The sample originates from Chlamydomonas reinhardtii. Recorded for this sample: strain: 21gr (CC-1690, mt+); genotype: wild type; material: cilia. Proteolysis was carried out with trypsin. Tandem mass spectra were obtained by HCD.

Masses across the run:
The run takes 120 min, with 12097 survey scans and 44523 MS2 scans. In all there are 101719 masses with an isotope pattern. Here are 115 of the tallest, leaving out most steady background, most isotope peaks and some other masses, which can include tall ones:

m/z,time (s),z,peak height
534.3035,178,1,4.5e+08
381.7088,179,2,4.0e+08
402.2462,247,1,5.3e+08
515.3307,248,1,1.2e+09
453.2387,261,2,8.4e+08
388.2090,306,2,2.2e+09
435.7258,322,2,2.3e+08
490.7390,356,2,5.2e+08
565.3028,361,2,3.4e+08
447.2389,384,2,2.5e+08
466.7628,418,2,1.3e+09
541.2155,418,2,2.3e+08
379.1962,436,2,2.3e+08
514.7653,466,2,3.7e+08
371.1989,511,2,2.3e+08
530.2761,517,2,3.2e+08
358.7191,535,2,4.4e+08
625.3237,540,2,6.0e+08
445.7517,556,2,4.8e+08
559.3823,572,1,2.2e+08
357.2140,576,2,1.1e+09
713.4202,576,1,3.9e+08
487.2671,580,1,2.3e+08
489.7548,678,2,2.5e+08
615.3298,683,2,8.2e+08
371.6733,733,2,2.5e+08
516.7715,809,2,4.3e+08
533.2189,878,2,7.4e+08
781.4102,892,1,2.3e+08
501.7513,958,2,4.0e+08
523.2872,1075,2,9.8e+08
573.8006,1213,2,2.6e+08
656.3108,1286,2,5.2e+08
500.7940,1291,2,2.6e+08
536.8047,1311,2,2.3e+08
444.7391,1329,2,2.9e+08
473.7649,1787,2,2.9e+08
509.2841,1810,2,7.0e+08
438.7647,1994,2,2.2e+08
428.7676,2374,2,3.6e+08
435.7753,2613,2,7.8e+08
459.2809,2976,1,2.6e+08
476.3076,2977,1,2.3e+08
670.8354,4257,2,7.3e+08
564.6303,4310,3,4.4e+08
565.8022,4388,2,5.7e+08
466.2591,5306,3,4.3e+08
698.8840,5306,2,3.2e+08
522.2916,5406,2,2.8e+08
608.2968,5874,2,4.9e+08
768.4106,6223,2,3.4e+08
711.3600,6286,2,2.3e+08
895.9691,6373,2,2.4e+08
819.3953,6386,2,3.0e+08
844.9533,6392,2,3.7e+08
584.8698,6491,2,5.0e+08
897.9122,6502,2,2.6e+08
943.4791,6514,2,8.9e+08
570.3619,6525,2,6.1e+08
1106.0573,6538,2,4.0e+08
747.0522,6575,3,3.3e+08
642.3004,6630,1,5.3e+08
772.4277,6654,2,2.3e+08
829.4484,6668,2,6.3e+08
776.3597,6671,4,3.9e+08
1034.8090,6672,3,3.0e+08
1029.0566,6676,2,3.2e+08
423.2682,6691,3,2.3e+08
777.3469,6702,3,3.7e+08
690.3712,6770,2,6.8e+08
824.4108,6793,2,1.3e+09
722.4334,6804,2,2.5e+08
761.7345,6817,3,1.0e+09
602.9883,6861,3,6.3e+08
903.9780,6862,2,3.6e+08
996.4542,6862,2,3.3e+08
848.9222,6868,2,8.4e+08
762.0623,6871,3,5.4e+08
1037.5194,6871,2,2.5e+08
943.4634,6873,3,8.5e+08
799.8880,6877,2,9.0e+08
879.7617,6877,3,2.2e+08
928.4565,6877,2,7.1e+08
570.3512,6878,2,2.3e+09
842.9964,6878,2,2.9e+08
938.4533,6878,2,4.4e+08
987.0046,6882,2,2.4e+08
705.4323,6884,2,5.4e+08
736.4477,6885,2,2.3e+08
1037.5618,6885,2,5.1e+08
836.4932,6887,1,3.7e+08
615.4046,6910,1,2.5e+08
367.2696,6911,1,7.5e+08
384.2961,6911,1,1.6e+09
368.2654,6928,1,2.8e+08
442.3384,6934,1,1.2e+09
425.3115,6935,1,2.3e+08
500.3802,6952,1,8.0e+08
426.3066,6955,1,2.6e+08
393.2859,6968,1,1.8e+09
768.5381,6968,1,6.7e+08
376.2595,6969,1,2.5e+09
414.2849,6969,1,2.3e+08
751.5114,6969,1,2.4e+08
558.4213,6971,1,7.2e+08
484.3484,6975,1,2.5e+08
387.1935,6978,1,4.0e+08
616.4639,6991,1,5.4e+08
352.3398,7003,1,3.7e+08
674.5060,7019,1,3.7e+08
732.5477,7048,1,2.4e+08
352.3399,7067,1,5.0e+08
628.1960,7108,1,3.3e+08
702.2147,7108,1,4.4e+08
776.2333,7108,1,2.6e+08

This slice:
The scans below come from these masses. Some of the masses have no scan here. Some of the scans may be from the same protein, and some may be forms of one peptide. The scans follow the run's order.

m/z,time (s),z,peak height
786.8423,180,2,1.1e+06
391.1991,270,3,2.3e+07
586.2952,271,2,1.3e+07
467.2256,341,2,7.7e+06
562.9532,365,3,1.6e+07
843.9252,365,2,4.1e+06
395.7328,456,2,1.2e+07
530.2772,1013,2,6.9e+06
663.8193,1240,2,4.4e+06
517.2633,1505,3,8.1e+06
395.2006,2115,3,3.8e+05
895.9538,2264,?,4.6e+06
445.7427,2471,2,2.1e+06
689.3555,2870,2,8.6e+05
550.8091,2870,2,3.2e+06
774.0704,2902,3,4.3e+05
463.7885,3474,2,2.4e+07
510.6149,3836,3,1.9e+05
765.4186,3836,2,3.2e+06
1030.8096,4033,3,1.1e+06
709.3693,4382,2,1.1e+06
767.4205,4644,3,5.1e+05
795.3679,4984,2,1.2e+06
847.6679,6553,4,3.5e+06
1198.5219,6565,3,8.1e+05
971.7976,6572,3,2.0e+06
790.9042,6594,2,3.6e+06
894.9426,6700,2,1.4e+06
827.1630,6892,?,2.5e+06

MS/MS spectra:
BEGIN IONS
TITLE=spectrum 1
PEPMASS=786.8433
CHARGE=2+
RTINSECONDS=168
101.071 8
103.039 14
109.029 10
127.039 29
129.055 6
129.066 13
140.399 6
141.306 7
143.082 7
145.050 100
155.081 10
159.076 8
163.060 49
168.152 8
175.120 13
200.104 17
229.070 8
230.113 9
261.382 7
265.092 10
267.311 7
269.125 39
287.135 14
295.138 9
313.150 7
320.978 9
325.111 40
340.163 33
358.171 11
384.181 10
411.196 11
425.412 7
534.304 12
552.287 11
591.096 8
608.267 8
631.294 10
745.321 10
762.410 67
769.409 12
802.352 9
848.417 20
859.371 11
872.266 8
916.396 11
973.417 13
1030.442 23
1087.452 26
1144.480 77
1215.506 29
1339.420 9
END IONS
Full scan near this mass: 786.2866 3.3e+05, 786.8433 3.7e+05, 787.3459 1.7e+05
Fragment ions: 175.120: y1; 631.294: y9; 745.321: y11; 802.352: y12; 859.371: y13; 916.396: y14; 973.417: y15; 1030.442: y16; 1087.452: y17; 1144.480: y18; 1215.506: y19; 608.267: y19++; 129.066: b2; 200.104: b3; 287.135: b4; 358.171: b5; 269.125: b4-H2O; 340.163: b5-H2O; 411.196: b6-H2O; 101.071: a2; 143.082: int AA; 159.076: int AS; 230.113: int AAS
Best hit: GAASAAGGGGGGGGGGGGGGGGGR
How sure: good, 90%
Also possible: none

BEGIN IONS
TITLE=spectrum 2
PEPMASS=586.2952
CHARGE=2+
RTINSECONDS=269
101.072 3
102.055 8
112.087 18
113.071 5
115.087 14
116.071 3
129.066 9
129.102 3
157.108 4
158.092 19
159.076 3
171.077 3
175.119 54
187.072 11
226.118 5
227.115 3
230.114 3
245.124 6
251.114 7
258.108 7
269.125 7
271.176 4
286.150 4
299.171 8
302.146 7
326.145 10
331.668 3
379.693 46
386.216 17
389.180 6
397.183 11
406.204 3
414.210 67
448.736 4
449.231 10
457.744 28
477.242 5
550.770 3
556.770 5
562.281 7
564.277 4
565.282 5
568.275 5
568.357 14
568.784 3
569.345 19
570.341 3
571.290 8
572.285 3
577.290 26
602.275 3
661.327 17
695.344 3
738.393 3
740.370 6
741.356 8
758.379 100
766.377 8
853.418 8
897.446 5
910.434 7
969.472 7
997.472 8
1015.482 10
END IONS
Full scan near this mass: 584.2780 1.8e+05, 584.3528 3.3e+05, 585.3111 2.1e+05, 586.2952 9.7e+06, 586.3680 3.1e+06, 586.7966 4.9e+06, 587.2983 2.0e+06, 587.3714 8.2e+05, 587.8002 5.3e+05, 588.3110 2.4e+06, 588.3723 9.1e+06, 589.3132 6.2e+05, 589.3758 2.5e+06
Fragment ions: 175.119: y1; 406.204: y4; 477.242: y5; 564.277: y6; 661.327: y7; 758.379: y8; 379.693: y8++; 457.744: y9++; 550.770: y11++; 129.066: b2; 258.108: b3; 414.210: b4; 695.344: b7; 766.377: b8; 853.418: b9; 910.434: b10; 997.472: b11; 157.108: y1-H2O; 158.092: y1-NH3; 245.124: y2-NH3; 302.146: y3-NH3; 389.180: y4-NH3; 740.370: y8-H2O; 741.356: y8-NH3; 897.446: y9-NH3; 448.736: y9-H2O++; 449.231: y9-NH3++; 397.183: b4-NH3; 101.072: a2; 230.114: a3; 386.216: a4; 738.393: a8; 969.472: a11; 577.290: precursor-H2O++; 159.076: int SA; 187.072: int GE; 286.150: int ER; 102.055: Imm-E; 112.087: Imm-R-NH3
Best hit: AGERPPSASGSR
How sure: firm, 99%
Also possible: none

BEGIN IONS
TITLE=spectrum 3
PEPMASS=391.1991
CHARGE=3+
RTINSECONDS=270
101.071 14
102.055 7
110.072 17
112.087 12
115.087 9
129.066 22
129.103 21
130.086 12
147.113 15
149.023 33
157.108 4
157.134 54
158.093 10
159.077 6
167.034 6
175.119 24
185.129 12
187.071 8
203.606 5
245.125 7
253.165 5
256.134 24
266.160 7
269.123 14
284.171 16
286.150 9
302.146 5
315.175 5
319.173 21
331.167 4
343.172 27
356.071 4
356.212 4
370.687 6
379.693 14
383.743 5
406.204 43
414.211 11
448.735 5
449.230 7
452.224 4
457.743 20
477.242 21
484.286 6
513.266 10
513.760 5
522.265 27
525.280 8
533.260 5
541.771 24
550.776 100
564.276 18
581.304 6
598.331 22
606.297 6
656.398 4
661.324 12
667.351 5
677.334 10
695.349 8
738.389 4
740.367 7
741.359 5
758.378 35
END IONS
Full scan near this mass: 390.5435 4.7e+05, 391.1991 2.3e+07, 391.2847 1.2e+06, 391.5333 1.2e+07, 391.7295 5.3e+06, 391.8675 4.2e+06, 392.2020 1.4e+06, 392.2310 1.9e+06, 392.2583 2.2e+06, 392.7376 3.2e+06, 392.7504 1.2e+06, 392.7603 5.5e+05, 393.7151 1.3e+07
The same neutral mass as scan 2, in a different charge state and at about the same time. Recurring here: that scan's y4, y5, y6, y7, y8, y8++, y9++ and y11++.
Fragment ions: 175.119: y1; 319.173: y3; 406.204: y4; 203.606: y4++; 477.242: y5; 564.276: y6; 661.324: y7; 331.167: y7++; 758.378: y8; 379.693: y8++; 457.743: y9++; 522.265: y10++; 550.776: y11++; 129.066: b2; 414.211: b4; 256.134: b5++; 695.349: b7; 157.108: y1-H2O; 158.093: y1-NH3; 245.125: y2-NH3; 302.146: y3-NH3; 740.367: y8-H2O; 741.359: y8-NH3; 370.687: y8-H2O++; 448.735: y9-H2O++; 449.230: y9-NH3++; 513.266: y10-H2O++; 541.771: y11-H2O++; 677.334: b7-H2O; 101.071: a2; 667.351: a7; 159.077: int SA; 187.071: int GE; 286.150: int ER; 343.172: int GER; 102.055: Imm-E; 112.087: Imm-R-NH3
Best hit: AGERPPSASGSR
How sure: firm, 99%
Also possible: none

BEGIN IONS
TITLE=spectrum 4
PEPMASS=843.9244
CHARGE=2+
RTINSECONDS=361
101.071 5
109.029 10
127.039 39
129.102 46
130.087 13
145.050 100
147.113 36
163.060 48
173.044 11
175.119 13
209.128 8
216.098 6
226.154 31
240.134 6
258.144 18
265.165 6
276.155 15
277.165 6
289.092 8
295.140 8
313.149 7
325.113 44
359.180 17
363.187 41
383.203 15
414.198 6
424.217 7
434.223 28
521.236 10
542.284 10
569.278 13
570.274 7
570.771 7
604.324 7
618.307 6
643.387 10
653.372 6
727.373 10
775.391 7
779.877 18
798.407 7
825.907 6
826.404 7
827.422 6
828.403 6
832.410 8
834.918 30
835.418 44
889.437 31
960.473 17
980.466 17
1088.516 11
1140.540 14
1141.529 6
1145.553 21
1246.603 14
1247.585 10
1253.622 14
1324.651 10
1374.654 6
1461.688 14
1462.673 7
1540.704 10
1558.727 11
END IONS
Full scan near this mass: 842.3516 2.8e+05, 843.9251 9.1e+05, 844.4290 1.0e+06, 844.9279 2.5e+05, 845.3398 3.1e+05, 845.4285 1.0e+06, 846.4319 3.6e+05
Fragment ions: 147.113: y1; 276.155: y2; 363.187: y3; 434.223: y4; 604.324: y6; 775.391: y9; 832.410: y10; 889.437: y11; 960.473: y12; 1145.553: y15; 1246.603: y16; 1374.654: y17; 1461.688: y18; 1558.727: y19; 779.877: y19++; 226.154: b2; 727.373: b8; 798.407: b9; 1140.540: b15; 570.771: b15++; 1253.622: b16; 1324.651: b17; 129.102: y1-H2O; 130.087: y1-NH3; 258.144: y2-H2O; 209.128: b2-NH3; 424.217: b4-NH3; 618.307: b16-H2O++; 834.918: precursor-H2O++; 835.418: precursor-NH3++; 216.098: int SQ; 295.140: int PSQ-H2O; 313.149: int PSQ; 414.198: int PSQT; 101.071: Imm-Q
Best hit: KPSQTGGAAGGGGGGLASEK
How sure: firm, 99%
Also possible: none

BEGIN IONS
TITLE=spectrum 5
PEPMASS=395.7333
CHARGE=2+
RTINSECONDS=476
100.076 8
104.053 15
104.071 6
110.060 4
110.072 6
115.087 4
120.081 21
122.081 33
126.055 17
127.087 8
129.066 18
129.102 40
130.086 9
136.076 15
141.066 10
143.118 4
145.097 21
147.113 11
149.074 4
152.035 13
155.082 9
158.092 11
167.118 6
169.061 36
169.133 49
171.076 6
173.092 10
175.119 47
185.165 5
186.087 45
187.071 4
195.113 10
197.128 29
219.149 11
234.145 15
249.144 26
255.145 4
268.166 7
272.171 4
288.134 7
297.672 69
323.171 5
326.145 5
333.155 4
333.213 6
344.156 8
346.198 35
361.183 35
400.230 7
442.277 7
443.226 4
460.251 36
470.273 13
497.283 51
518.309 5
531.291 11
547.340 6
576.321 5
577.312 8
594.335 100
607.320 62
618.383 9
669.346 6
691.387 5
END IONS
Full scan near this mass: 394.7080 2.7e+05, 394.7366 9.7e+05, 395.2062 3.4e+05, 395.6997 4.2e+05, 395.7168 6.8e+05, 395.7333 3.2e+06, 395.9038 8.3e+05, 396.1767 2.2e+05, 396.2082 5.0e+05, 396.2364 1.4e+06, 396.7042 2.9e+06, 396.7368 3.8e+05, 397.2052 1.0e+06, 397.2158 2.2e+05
Fragment ions: 175.119: y1; 272.171: y2; 400.230: y4; 497.283: y5; 249.144: y5++; 594.335: y6; 297.672: y6++; 691.387: y7; 346.198: y7++; 197.128: b2; 158.092: y1-NH3; 255.145: y2-NH3; 577.312: y6-NH3; 169.133: a2; 127.087: int PG-CO; 129.066: int GA; 155.082: int PG; 167.118: int PP-CO; 195.113: int PP; 323.171: int PPGA
Best hit: VPPPGAPR
How sure: firm, 99%
Also possible: none

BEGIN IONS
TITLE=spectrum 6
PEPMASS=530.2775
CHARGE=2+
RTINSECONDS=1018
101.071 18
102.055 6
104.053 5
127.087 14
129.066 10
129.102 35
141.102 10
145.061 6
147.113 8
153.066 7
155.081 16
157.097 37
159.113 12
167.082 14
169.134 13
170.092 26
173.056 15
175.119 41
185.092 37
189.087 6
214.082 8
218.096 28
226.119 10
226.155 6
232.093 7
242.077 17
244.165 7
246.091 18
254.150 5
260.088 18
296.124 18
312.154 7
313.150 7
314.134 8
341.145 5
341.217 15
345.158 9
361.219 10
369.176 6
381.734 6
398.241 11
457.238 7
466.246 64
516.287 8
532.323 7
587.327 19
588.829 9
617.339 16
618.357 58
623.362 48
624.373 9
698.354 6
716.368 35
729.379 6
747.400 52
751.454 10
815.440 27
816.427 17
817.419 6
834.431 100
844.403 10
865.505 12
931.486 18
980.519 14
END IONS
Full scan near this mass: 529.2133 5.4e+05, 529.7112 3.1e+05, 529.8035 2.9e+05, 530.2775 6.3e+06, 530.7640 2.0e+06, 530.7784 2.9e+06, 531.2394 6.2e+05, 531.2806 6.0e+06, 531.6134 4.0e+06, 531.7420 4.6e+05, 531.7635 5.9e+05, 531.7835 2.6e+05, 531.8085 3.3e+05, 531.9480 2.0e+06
Fragment ions: 175.119: y1; 361.219: y3; 618.357: y6; 747.400: y7; 834.431: y8; 931.486: y9; 466.246: y9++; 129.066: b2; 226.119: b3; 313.150: b4; 816.427: y8-H2O; 457.238: y9-H2O++; 101.071: a2; 296.124: int PSE-H2O; 314.134: int PSE; 102.055: Imm-E
Best hit: GAPSESGLSVR
How sure: firm, 99%
Also possible: none

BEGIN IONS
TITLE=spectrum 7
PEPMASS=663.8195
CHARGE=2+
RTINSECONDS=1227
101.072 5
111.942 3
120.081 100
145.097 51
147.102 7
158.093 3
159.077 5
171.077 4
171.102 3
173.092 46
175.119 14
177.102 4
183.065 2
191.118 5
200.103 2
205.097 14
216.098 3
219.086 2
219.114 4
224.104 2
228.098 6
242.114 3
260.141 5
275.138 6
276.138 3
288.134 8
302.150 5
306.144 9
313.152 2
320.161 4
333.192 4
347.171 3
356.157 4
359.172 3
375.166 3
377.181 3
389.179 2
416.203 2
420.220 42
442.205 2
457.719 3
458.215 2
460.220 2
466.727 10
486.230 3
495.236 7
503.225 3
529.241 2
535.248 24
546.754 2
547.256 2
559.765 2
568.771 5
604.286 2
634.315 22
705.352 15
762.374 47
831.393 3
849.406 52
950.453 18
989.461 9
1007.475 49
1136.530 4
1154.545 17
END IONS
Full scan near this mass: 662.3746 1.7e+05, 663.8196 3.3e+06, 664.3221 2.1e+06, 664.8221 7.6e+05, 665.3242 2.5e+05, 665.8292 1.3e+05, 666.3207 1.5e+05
Fragment ions: 175.119: y1; 333.192: y3; 420.220: y4; 535.248: y5; 634.315: y6; 705.352: y7; 762.374: y8; 849.406: y9; 950.453: y10; 1007.475: y11; 1154.545: y12; 173.092: b2; 320.161: b3; 377.181: b4; 158.093: y1-NH3; 831.393: y9-H2O; 416.203: y9-H2O++; 466.727: y10-H2O++; 989.461: y11-H2O; 495.236: y11-H2O++; 1136.530: y12-H2O; 568.771: y12-H2O++; 604.286: y13-H2O++; 302.150: b3-H2O; 359.172: b4-H2O; 460.220: b5-H2O; 547.256: b6-H2O; 145.097: a2; 159.077: int GT; 177.102: int FG-CO; 191.118: int AF-CO; 205.097: int FG; 216.098: int SGA; 219.114: int AF; 288.134: int FGT-H2O; 306.144: int FGT; 120.081: Imm-F
Best hit: TAFGTSGAVDSSAR
How sure: firm, 99%
Also possible: none

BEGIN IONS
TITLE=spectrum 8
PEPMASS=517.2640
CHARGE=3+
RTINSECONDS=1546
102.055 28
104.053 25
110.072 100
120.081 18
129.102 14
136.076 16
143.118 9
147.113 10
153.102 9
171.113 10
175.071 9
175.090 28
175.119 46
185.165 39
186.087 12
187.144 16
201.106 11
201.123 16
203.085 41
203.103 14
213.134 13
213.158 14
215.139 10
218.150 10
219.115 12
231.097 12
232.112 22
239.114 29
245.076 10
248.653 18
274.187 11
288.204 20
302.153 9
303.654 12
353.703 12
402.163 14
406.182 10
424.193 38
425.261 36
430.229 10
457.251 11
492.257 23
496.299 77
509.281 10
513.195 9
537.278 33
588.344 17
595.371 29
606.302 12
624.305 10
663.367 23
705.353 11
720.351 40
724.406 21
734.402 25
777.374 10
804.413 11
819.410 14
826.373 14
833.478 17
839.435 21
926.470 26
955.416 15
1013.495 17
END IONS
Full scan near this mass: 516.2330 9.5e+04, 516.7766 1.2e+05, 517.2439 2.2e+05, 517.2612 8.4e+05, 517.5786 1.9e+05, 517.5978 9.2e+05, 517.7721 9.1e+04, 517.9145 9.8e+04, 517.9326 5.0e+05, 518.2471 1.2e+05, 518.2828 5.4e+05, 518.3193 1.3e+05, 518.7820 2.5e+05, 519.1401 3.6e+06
Fragment ions: 175.119: y1; 288.204: y2; 425.261: y3; 213.134: y3++; 496.299: y4; 248.653: y4++; 595.371: y5; 724.406: y6; 839.435: y7; 926.470: y8; 1013.495: y9; 239.114: b2; 424.193: b4; 537.278: b5; 624.305: b6; 826.373: b8; 955.416: b9; 353.703: y6-H2O++; 406.182: b4-H2O; 606.302: b6-H2O; 303.654: b6-H2O++; 509.281: a5; 143.118: int VA-CO; 171.113: int VA; 175.071: int SS; 186.087: int AN; 201.123: int LS; 245.076: int DE; 102.055: Imm-E; 110.072: Imm-H
Best hit: HTANLSSDEVAHLR
How sure: firm, 99%
Also possible: none

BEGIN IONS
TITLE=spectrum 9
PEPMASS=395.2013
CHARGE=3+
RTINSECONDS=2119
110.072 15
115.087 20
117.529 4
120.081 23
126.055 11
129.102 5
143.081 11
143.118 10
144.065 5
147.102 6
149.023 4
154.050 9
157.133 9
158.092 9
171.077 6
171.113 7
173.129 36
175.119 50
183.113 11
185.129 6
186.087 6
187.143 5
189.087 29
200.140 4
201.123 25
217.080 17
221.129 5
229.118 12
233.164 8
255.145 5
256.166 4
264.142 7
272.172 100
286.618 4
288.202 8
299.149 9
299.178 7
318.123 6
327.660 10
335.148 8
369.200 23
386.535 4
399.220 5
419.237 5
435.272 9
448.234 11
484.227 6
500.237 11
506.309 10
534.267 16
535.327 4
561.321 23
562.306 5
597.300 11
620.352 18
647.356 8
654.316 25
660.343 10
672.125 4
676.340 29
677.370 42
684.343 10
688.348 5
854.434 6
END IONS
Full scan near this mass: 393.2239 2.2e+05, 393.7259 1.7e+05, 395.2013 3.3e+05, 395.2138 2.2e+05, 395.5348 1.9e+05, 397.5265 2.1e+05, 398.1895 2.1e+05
Fragment ions: 175.119: y1; 369.200: y3; 500.237: y4; 597.300: y5; 299.149: y5++; 654.316: y6; 327.660: y6++; 854.434: y8; 217.080: b2; 158.092: y1-NH3; 189.087: a2; 110.072: Imm-H
Best hit: SELSIGPMGHR
How sure: firm, 99%
Also possible: none

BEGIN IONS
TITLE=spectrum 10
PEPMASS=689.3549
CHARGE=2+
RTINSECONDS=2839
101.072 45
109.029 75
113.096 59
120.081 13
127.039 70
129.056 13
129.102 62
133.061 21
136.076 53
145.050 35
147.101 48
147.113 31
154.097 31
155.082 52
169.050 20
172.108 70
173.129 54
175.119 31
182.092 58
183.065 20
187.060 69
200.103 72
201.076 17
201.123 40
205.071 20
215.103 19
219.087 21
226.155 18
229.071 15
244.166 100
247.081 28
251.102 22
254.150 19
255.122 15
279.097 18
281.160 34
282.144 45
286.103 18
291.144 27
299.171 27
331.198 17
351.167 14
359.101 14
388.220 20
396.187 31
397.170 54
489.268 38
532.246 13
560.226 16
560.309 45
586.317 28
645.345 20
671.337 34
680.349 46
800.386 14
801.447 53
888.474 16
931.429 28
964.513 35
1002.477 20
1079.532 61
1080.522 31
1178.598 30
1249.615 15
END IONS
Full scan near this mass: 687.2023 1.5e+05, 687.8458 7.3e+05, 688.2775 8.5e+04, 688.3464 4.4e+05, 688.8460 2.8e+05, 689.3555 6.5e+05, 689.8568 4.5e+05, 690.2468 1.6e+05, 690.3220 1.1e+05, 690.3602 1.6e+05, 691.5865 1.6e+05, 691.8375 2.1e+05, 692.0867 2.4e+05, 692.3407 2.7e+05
Fragment ions: 147.113: y1; 244.166: y2; 331.198: y3; 388.220: y4; 489.268: y5; 560.309: y6; 801.447: y8; 964.513: y9; 1079.532: y10; 1178.598: y11; 200.103: b2; 299.171: b3; 129.102: y1-H2O; 226.155: y2-H2O; 671.337: y7-NH3; 182.092: b2-H2O; 281.160: b3-H2O; 282.144: b3-NH3; 396.187: b4-H2O; 397.170: b4-NH3; 800.386: b7-H2O; 101.072: a1; 172.108: a2; 680.349: precursor-H2O++; 215.103: int VD; 251.102: int DY-CO; 279.097: int DY; 136.076: Imm-Y
Best hit: QAVDYLQATGSPK
How sure: firm, 99%
Also possible: none

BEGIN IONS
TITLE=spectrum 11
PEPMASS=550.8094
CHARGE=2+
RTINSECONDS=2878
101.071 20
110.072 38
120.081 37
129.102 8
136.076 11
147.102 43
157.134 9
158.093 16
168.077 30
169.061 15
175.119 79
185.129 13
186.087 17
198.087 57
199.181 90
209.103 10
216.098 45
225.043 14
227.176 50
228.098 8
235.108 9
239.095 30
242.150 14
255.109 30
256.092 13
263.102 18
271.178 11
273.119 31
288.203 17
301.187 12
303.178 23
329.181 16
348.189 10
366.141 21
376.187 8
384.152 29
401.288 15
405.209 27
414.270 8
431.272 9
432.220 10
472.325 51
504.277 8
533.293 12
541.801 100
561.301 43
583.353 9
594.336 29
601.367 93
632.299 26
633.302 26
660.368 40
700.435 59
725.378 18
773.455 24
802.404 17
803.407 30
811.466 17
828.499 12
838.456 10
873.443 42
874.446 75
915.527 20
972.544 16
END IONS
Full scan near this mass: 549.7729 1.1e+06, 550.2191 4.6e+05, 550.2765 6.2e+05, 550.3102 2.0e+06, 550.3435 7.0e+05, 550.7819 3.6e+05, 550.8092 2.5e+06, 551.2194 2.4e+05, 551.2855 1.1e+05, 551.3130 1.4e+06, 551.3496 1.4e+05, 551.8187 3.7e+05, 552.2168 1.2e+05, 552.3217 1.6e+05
Fragment ions: 175.119: y1; 288.203: y2; 401.288: y3; 472.325: y4; 601.367: y5; 301.187: y5++; 700.435: y6; 828.499: y7; 915.527: y8; 972.544: y9; 186.087: b2; 273.119: b3; 271.178: y2-NH3; 583.353: y5-H2O; 811.466: y7-NH3; 168.077: b2-H2O; 169.061: b2-NH3; 255.109: b3-H2O; 256.092: b3-NH3; 384.152: b4-NH3; 101.071: a1; 158.093: a2; 541.801: precursor-H2O++; 157.134: int AL-CO; 185.129: int AL; 199.181: int LI-CO; 227.176: int LI
Best hit: QGSQVEALIR
How sure: firm, 99%
Also possible: none
Apparently also in the isolation window: GSALLVGVGGSGK, charge 2, m/z 551.32; its peaks: 216.098: b3; 329.181: b4; 348.189: y4; 405.209: y5; 504.277: y6; 561.301: y7; 660.368: y8; 773.455: y9

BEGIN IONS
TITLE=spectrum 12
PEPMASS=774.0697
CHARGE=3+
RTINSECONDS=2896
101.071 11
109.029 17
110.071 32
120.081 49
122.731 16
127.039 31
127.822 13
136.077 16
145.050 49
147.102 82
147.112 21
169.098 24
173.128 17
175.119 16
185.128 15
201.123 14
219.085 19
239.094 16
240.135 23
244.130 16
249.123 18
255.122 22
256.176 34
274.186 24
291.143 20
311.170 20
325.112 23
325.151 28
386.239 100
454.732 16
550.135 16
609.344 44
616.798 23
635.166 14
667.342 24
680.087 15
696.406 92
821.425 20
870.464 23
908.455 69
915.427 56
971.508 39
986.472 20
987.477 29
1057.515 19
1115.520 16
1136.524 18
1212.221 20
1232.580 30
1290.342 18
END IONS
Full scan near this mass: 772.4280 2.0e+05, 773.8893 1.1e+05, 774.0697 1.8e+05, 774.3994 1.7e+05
Fragment ions: 147.112: y1; 386.239: y4; 696.406: y8; 870.464: y10; 971.508: y11; 256.176: b2; 609.344: b6; 821.425: b8; 908.455: b9; 454.732: b9++; 201.123: y2-NH3; 120.081: b2-NH3++; 616.798: b13-H2O++; 169.098: int PA; 240.135: int PAA; 311.170: int PAAA
Best hit: RVPANAPDSPSASVTSSPAAAPAAK
How sure: good, 90%
Also possible: none

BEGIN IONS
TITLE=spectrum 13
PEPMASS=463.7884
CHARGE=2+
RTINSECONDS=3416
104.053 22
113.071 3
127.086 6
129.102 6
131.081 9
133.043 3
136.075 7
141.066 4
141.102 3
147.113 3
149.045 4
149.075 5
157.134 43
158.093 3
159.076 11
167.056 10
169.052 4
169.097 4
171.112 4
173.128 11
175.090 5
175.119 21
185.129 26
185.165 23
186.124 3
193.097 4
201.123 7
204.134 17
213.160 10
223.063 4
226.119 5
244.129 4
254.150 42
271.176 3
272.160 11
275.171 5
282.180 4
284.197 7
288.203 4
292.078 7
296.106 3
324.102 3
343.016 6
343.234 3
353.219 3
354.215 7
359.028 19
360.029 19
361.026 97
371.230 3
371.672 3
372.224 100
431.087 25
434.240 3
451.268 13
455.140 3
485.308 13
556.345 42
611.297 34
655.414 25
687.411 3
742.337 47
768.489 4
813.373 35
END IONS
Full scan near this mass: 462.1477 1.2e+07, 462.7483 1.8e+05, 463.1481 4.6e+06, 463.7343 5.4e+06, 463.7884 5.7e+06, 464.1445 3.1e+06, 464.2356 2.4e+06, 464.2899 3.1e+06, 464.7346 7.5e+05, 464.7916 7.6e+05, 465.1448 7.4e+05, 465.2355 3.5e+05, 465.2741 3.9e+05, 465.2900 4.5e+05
Fragment ions: 147.113: y1; 204.134: y2; 275.171: y3; 372.224: y4; 185.129: b2; 129.102: y1-H2O; 186.124: y2-H2O; 354.215: y4-H2O; 157.134: a2; 226.119: int PAG; 284.197: int LLG; 371.230: int LLGS
Best hit: LALLGSPAGK
How sure: good, 95%
Also possible: none

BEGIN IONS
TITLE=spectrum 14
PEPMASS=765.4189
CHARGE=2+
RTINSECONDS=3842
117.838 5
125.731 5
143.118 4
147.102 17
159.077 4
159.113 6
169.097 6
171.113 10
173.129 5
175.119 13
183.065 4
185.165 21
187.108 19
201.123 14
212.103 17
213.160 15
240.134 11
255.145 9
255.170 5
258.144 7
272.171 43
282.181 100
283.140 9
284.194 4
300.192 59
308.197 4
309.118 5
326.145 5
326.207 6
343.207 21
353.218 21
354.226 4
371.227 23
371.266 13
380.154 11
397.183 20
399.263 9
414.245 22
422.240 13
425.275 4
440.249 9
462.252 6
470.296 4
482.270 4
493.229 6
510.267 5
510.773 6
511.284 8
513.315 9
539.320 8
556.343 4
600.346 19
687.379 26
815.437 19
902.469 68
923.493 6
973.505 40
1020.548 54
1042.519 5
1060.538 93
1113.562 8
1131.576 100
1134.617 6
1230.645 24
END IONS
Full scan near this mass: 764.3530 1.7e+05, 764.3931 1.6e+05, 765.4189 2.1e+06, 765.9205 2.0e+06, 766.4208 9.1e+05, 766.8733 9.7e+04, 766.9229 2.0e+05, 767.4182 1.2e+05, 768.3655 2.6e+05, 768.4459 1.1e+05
Fragment ions: 175.119: y1; 272.171: y2; 343.207: y3; 414.245: y4; 513.315: y5; 600.346: y6; 687.379: y7; 815.437: y8; 902.469: y9; 973.505: y10; 1060.538: y11; 1131.576: y12; 1230.645: y13; 187.108: b2; 300.192: b3; 399.263: b4; 470.296: b5; 255.145: y2-NH3; 1042.519: y11-H2O; 1113.562: y12-H2O; 169.097: b2-H2O; 282.181: b3-H2O; 539.320: b6-H2O; 159.113: a2; 371.266: a4; 143.118: int VA-CO; 159.077: int AS; 171.113: int VA; 173.129: int SL-CO; 185.165: int LV-CO; 201.123: int SL; 213.160: int LV; 240.134: int AAP; 258.144: int VAS; 371.227: int SLVA
Best hit: VSLVASASQSSVAAPR
How sure: firm, 99%
Also possible: none

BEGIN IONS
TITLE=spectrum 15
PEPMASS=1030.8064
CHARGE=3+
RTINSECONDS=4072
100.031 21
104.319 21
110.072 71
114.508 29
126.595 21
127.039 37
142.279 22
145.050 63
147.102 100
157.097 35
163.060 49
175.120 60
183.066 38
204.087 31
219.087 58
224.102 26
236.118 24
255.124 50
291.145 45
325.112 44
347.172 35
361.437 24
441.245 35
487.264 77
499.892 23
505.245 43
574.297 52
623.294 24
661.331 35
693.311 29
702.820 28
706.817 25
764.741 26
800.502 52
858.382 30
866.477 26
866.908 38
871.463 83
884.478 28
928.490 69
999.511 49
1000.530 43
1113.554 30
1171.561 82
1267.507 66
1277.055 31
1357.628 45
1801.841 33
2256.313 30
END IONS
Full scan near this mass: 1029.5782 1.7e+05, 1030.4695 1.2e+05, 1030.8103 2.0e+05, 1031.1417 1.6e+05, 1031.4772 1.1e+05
Fragment ions: none
Best hit: not identified

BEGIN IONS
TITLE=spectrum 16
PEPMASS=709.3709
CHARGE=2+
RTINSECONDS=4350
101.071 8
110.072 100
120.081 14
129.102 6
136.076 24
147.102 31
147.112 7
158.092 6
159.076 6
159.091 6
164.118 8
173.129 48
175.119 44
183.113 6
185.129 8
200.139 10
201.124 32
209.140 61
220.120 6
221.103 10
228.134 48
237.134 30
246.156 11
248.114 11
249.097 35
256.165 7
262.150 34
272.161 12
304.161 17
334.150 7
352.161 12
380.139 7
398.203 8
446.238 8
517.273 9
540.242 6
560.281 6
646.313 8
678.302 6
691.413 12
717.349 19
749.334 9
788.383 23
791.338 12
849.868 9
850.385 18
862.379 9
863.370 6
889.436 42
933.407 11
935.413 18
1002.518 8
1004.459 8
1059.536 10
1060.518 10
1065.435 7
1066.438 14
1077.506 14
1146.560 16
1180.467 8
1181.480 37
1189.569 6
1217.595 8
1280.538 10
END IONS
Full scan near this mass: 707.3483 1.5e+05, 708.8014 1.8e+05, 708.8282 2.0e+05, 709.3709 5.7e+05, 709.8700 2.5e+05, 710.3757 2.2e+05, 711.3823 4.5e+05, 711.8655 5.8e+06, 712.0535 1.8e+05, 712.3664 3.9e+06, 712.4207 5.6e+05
Fragment ions: 175.119: y1; 246.156: y2; 446.238: y4; 517.273: y5; 646.313: y6; 717.349: y7; 788.383: y8; 889.436: y9; 1002.518: y10; 1059.536: y11; 1146.560: y12; 1217.595: y13; 201.124: b2; 272.161: b3; 158.092: y1-NH3; 183.113: b2-H2O; 398.203: b5-H2O; 173.129: a2
Best hit: SLASGLTAAEAAEAR
How sure: firm, 99%
Also possible: none
Apparently also in the isolation window: QHMSASYSSGLASHEAALAAAGGHYDSR, charge 4, m/z 708.82; its peaks: 262.150: y2; 540.242: y4; 791.338: y7; 862.379: y8; 1004.459: y10

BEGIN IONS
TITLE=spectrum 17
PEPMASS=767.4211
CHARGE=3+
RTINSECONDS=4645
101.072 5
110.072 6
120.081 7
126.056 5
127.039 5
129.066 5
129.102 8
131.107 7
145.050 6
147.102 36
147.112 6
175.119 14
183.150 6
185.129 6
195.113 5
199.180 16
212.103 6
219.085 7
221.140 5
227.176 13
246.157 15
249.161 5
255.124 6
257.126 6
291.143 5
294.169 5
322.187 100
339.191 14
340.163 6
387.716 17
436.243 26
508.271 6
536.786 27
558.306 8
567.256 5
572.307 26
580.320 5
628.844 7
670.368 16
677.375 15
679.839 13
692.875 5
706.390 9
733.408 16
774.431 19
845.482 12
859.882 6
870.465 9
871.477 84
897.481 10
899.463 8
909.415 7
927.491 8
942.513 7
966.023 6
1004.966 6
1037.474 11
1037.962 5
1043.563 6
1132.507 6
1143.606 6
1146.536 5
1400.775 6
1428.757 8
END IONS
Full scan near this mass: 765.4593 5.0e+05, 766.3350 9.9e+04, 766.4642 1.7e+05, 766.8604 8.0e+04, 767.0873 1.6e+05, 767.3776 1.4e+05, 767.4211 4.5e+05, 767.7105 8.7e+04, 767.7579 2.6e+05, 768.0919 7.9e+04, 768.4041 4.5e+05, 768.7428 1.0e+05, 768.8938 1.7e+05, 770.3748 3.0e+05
Fragment ions: 175.119: y1; 580.320: y6; 677.375: y7; 339.191: y7++; 774.431: y8; 387.716: y8++; 871.477: y9; 436.243: y9++; 942.513: y10; 1043.563: y11; 294.169: b2; 733.408: b7; 508.271: b11++; 536.786: b12++; 1143.606: b13; 572.307: b13++; 628.844: b14++; 1428.757: b16; 870.465: b9-NH3; 927.491: b10-NH3; 670.368: b15-H2O++; 1400.775: a16; 101.072: int GA-CO; 129.066: int GA; 185.129: int AL; 195.113: int PP; 212.103: int PGG; 257.126: int GAGA; 340.163: int PGGAG; 110.072: Imm-H
Best hit: HRPASALPGGAGALTAPPPPPGGPR selected as M+1
How sure: firm, 99%
Also possible: none

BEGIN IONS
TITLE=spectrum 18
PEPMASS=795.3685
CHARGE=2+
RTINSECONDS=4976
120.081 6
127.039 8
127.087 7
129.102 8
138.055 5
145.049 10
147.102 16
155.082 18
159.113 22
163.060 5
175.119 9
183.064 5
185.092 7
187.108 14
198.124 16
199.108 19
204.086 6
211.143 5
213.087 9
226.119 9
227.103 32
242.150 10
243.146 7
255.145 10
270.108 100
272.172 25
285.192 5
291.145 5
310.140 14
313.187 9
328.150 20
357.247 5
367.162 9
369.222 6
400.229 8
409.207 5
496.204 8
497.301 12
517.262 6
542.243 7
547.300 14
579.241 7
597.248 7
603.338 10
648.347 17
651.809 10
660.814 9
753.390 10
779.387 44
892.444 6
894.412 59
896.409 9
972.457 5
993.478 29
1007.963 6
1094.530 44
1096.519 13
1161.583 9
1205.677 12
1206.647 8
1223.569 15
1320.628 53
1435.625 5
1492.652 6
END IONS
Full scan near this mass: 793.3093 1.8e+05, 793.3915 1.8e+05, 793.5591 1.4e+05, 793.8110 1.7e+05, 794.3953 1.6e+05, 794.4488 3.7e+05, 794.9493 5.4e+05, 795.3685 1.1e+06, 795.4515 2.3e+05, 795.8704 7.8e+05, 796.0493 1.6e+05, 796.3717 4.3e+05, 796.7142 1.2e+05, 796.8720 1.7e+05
Fragment ions: 175.119: y1; 272.172: y2; 400.229: y3; 547.300: y4; 648.347: y5; 779.387: y6; 894.412: y7; 993.478: y8; 1094.530: y9; 1223.569: y10; 1320.628: y11; 660.814: y11++; 1492.652: y13; 155.082: b2; 270.108: b3; 367.162: b4; 496.204: b5; 597.248: b6; 255.145: y2-NH3; 651.809: y11-H2O++; 579.241: b6-H2O; 127.087: a2; 185.092: int DP-CO; 198.124: int QP-CO; 199.108: int PE-CO; 213.087: int DP; 226.119: int QP; 227.103: int PE; 310.140: int PET-H2O; 328.150: int PET; 542.243: int PETVD; 120.081: Imm-F
Best hit: PGDPETVDMTFQPR
How sure: firm, 99%
Also possible: none

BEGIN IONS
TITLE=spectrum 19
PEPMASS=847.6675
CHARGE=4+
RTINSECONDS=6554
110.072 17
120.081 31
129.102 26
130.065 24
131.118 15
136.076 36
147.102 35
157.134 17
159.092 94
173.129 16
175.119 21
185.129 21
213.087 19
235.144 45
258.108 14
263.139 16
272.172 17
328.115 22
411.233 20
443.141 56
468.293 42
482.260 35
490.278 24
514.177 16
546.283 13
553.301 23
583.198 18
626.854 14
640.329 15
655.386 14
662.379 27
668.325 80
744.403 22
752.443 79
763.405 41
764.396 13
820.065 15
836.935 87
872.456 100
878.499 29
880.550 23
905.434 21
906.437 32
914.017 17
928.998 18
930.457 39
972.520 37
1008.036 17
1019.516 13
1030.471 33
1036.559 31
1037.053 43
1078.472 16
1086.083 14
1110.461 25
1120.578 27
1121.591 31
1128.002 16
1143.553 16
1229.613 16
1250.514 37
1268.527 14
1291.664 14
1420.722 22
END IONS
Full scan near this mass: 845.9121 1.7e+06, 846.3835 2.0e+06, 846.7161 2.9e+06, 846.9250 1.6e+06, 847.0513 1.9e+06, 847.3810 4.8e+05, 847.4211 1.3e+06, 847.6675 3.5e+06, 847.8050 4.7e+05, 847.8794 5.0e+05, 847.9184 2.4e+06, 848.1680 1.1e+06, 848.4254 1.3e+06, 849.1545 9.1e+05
Fragment ions: 175.119: y1; 272.172: y2; 655.386: y6; 752.443: y7; 626.854: y12++; 662.379: y13++; 763.405: y15++; 836.935: y16++; 872.456: y17++; 928.998: y18++; 972.520: y19++; 1008.036: y20++; 263.139: b2; 930.457: b9; 235.144: a2; 328.115: int PDD; 443.141: int PDDD; 514.177: int PDDDA; 120.081: Imm-F; 136.076: Imm-Y
Best hit: YVPPSESGLPDDDASIAFSDAGLSDKPPASKPR selected as M+1
How sure: firm, 99%
Also possible: none

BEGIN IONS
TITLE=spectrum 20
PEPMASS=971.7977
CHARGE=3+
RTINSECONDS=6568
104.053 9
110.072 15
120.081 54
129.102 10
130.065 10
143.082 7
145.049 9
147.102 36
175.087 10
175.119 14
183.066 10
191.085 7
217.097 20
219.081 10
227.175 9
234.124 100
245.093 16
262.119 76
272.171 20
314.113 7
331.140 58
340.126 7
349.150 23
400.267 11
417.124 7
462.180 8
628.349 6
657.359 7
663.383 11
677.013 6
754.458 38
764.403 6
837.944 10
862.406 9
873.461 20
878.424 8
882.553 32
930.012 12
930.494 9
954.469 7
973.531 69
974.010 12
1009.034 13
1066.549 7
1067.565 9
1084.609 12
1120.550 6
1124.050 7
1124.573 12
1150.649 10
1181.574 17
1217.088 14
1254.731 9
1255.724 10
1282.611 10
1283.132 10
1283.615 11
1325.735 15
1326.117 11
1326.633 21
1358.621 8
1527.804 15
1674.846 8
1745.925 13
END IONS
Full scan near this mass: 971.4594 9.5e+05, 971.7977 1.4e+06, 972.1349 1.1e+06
Fragment ions: 175.119: y1; 272.171: y2; 400.267: y3; 754.458: y7; 882.553: y8; 1084.609: y10; 1254.731: y12; 1325.735: y13; 663.383: y13++; 1527.804: y15; 764.403: y15++; 837.944: y16++; 1745.925: y17; 873.461: y17++; 930.012: y18++; 973.531: y19++; 1009.034: y20++; 1066.549: y21++; 1124.050: y22++; 1181.574: y23++; 1217.088: y24++; 1282.611: y25++; 1326.117: y26++; 262.119: b2; 349.150: b3; 1067.565: y10-NH3; 245.093: b2-NH3; 331.140: b3-H2O; 462.180: b4-H2O; 234.124: a2; 191.085: int SM-CO; 219.081: int SM; 417.124: int ADDD; 104.053: Imm-M; 120.081: Imm-F; 1255.724: y12 M+1
Best hit: NFSMADDDASIAFSDAGLSDKPASVKPR selected as M+1
How sure: firm, 99%
Also possible: none

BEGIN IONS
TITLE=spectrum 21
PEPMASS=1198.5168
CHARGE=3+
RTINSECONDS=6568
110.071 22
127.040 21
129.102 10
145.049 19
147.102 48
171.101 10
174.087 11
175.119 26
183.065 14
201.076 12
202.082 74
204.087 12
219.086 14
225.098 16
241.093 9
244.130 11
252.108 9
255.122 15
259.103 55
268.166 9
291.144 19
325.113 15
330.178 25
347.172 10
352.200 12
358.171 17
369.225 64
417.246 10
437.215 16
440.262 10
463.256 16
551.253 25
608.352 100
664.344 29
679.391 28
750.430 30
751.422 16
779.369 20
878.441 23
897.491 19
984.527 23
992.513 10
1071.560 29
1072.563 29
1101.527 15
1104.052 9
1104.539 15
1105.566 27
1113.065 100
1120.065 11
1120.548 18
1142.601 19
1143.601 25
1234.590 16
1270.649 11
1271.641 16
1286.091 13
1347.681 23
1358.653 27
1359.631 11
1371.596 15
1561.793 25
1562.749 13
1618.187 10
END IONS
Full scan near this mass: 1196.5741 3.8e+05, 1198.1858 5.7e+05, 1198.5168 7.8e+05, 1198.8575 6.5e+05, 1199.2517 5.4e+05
Fragment ions: 175.119: y1; 369.225: y3; 440.262: y4; 608.352: y6; 679.391: y7; 750.430: y8; 897.491: y9; 984.527: y10; 1071.560: y11; 1142.601: y12; 1270.649: y14; 202.082: b2; 259.103: b3; 358.171: b4; 352.200: y3-NH3; 241.093: b3-H2O; 174.087: a2; 330.178: a4; 244.130: int SGV; 110.071: Imm-H; 1072.563: y11 M+1; 1143.601: y12 M+1
Best hit: NSGVSGSISGFTVDHDEGDDDDDGAASSFAAPAAPPR selected as M+2
How sure: good, 90%
Also possible: none

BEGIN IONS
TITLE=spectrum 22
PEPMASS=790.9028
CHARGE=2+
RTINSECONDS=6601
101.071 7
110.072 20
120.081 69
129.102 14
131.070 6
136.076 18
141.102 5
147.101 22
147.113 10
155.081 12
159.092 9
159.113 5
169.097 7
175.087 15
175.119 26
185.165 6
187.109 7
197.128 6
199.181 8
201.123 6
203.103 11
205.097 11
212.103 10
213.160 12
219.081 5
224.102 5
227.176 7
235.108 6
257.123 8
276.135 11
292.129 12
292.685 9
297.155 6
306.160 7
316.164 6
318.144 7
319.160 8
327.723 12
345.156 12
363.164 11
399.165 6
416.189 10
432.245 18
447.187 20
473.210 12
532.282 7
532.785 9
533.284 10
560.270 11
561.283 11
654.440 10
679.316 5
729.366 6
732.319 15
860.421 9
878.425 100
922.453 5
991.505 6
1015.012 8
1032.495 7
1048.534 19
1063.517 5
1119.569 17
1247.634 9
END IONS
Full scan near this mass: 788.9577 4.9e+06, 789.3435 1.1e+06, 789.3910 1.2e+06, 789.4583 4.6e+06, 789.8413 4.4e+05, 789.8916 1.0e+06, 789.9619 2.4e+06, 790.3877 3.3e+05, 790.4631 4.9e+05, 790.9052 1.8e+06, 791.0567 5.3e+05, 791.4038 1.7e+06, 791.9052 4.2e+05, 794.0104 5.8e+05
Fragment ions: 147.113: y1; 319.160: y3; 432.245: y4; 561.283: y5; 878.425: y8; 991.505: y9; 1048.534: y10; 1119.569: y11; 1247.634: y13; 187.109: b2; 129.102: y1-H2O; 860.421: y8-H2O; 169.097: b2-H2O; 316.164: b3-H2O; 159.113: a2; 155.081: int PG; 205.097: int FG; 235.108: int SF; 257.123: int GAAG; 276.135: int FGA; 292.129: int SFG; 318.144: int PGY; 363.164: int SFGA; 447.187: int PGYE; 560.270: int PGYEI; 120.081: Imm-F; 136.076: Imm-Y
Best hit: VSFGAAGIPGYEIGDK
How sure: firm, 99%
Also possible: none

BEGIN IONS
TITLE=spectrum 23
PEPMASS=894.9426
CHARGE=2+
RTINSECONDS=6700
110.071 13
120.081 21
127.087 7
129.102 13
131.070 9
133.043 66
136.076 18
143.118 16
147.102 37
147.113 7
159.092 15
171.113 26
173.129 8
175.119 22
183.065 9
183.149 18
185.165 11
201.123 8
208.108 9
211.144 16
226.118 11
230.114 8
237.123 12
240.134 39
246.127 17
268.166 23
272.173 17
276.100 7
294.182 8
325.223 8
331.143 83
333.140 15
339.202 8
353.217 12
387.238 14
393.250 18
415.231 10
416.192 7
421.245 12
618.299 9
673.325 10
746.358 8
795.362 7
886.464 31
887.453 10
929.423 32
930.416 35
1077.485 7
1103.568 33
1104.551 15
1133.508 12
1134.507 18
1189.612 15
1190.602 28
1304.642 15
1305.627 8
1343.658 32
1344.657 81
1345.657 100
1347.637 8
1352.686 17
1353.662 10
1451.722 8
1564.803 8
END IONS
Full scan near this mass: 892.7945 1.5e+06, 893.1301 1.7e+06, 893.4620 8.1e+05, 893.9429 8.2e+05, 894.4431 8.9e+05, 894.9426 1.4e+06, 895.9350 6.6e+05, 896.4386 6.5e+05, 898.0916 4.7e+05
Fragment ions: 175.119: y1; 1133.508: y10; 159.092: Imm-W; 1134.507: y10 M+1
Best hit: AAAAALWMEVSQTPEGR selected as M+1
How sure: speculative, 35%
Also possible: DSQGRAAGDTAPATTTLR (speculative, 10%); another sequence or form (tentative, 55%)
The evidence is split between these peptides.

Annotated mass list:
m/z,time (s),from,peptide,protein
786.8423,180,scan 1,GAASAAGGGGGGGGGGGGGGGGGR,Uncharacterized protein (A0A2K3DSM6)
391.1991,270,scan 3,AGERPPSASGSR,SAM domain-containing protein (A0A2K3E531)
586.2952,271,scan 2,AGERPPSASGSR,SAM domain-containing protein (A0A2K3E531)
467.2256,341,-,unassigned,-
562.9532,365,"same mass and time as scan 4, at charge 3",KPSQTGGAAGGGGGGLASEK,SAM domain-containing protein (A0A2K3E531)
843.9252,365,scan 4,KPSQTGGAAGGGGGGLASEK,SAM domain-containing protein (A0A2K3E531)
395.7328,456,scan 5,VPPPGAPR,SAM domain-containing protein (A0A2K3E531)
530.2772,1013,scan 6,GAPSESGLSVR,SAM domain-containing protein (A0A2K3E531)
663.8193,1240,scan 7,TAFGTSGAVDSSAR,SAM domain-containing protein (A0A2K3E531)
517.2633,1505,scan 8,HTANLSSDEVAHLR,SAM domain-containing protein (A0A2K3E531)
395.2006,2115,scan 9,SELSIGPMGHR,SAM domain-containing protein (A0A2K3E531)
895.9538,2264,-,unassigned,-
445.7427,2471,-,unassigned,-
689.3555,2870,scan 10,QAVDYLQATGSPK,Dienelactone hydrolase domain-containing protein (A0A2K3DQG5)
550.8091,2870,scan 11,QGSQVEALIR,SAM domain-containing protein (A0A2K3E531)
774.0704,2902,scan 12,RVPANAPDSPSASVTSSPAAAPAAK,SAM domain-containing protein (A0A2K3E531)
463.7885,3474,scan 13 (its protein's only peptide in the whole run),LALLGSPAGK,NADPH--hemoprotein reductase (A0A2K3E7B7) (rests on one peptide)
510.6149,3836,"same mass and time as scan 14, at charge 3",VSLVASASQSSVAAPR,SAM domain-containing protein (A0A2K3E531)
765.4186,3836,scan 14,VSLVASASQSSVAAPR,SAM domain-containing protein (A0A2K3E531)
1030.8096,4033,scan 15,unassigned,-
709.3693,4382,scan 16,SLASGLTAAEAAEAR,Uncharacterized protein (A0A2K3DSM6)
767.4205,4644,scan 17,HRPASALPGGAGALTAPPPPPGGPR selected as M+1,SAM domain-containing protein (A0A2K3E531)
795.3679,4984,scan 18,PGDPETVDMTFQPR,SAM domain-containing protein (A0A2K3E531)
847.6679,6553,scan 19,YVPPSESGLPDDDASIAFSDAGLSDKPPASKPR selected as M+1,SAM domain-containing protein (A0A2K3E531)
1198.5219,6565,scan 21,NSGVSGSISGFTVDHDEGDDDDDGAASSFAAPAAPPR selected as M+2,SAM domain-containing protein (A0A2K3E531)
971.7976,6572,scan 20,NFSMADDDASIAFSDAGLSDKPASVKPR selected as M+1,SAM domain-containing protein (A0A2K3E531)
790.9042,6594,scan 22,VSFGAAGIPGYEIGDK,Dienelactone hydrolase domain-containing protein (A0A2K3DQG5)
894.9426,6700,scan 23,AAAAALWMEVSQTPEGR selected as M+1 (only a guess),"Uncharacterized protein (A0A2K3DSM6), if the peptide is right"
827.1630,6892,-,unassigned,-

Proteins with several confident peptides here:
- Scans 1 and 16: 2 peptides of Uncharacterized protein (CHLRE_05g234640v5, A0A2K3DSM6). These scans cover residues 770-793 and 2138-2152 of its 3529 residues. Scan 23 may belong here too.
- Scans 2, 3, 4, 5, 6, 7, 8, 9, 11, 12, 14, 17, 18, 19, 20 and 21: 15 peptides of SAM domain-containing protein (CHLRE_01g004550v5, A0A2K3E531). These scans cover residues 21-53, 70-117, 202-238, 320-330, 416-431, 436-447, 522-546, 580-587, 628-637, 684-694, 739-763, 818-831, 843-856 and 879-892 of its 1306 residues.
- Scans 10 and 22: 2 peptides of Dienelactone hydrolase domain-containing protein (CHLRE_06g294000v5, A0A2K3DQG5). These scans cover residues 6-21 and 88-100 of its 232 residues.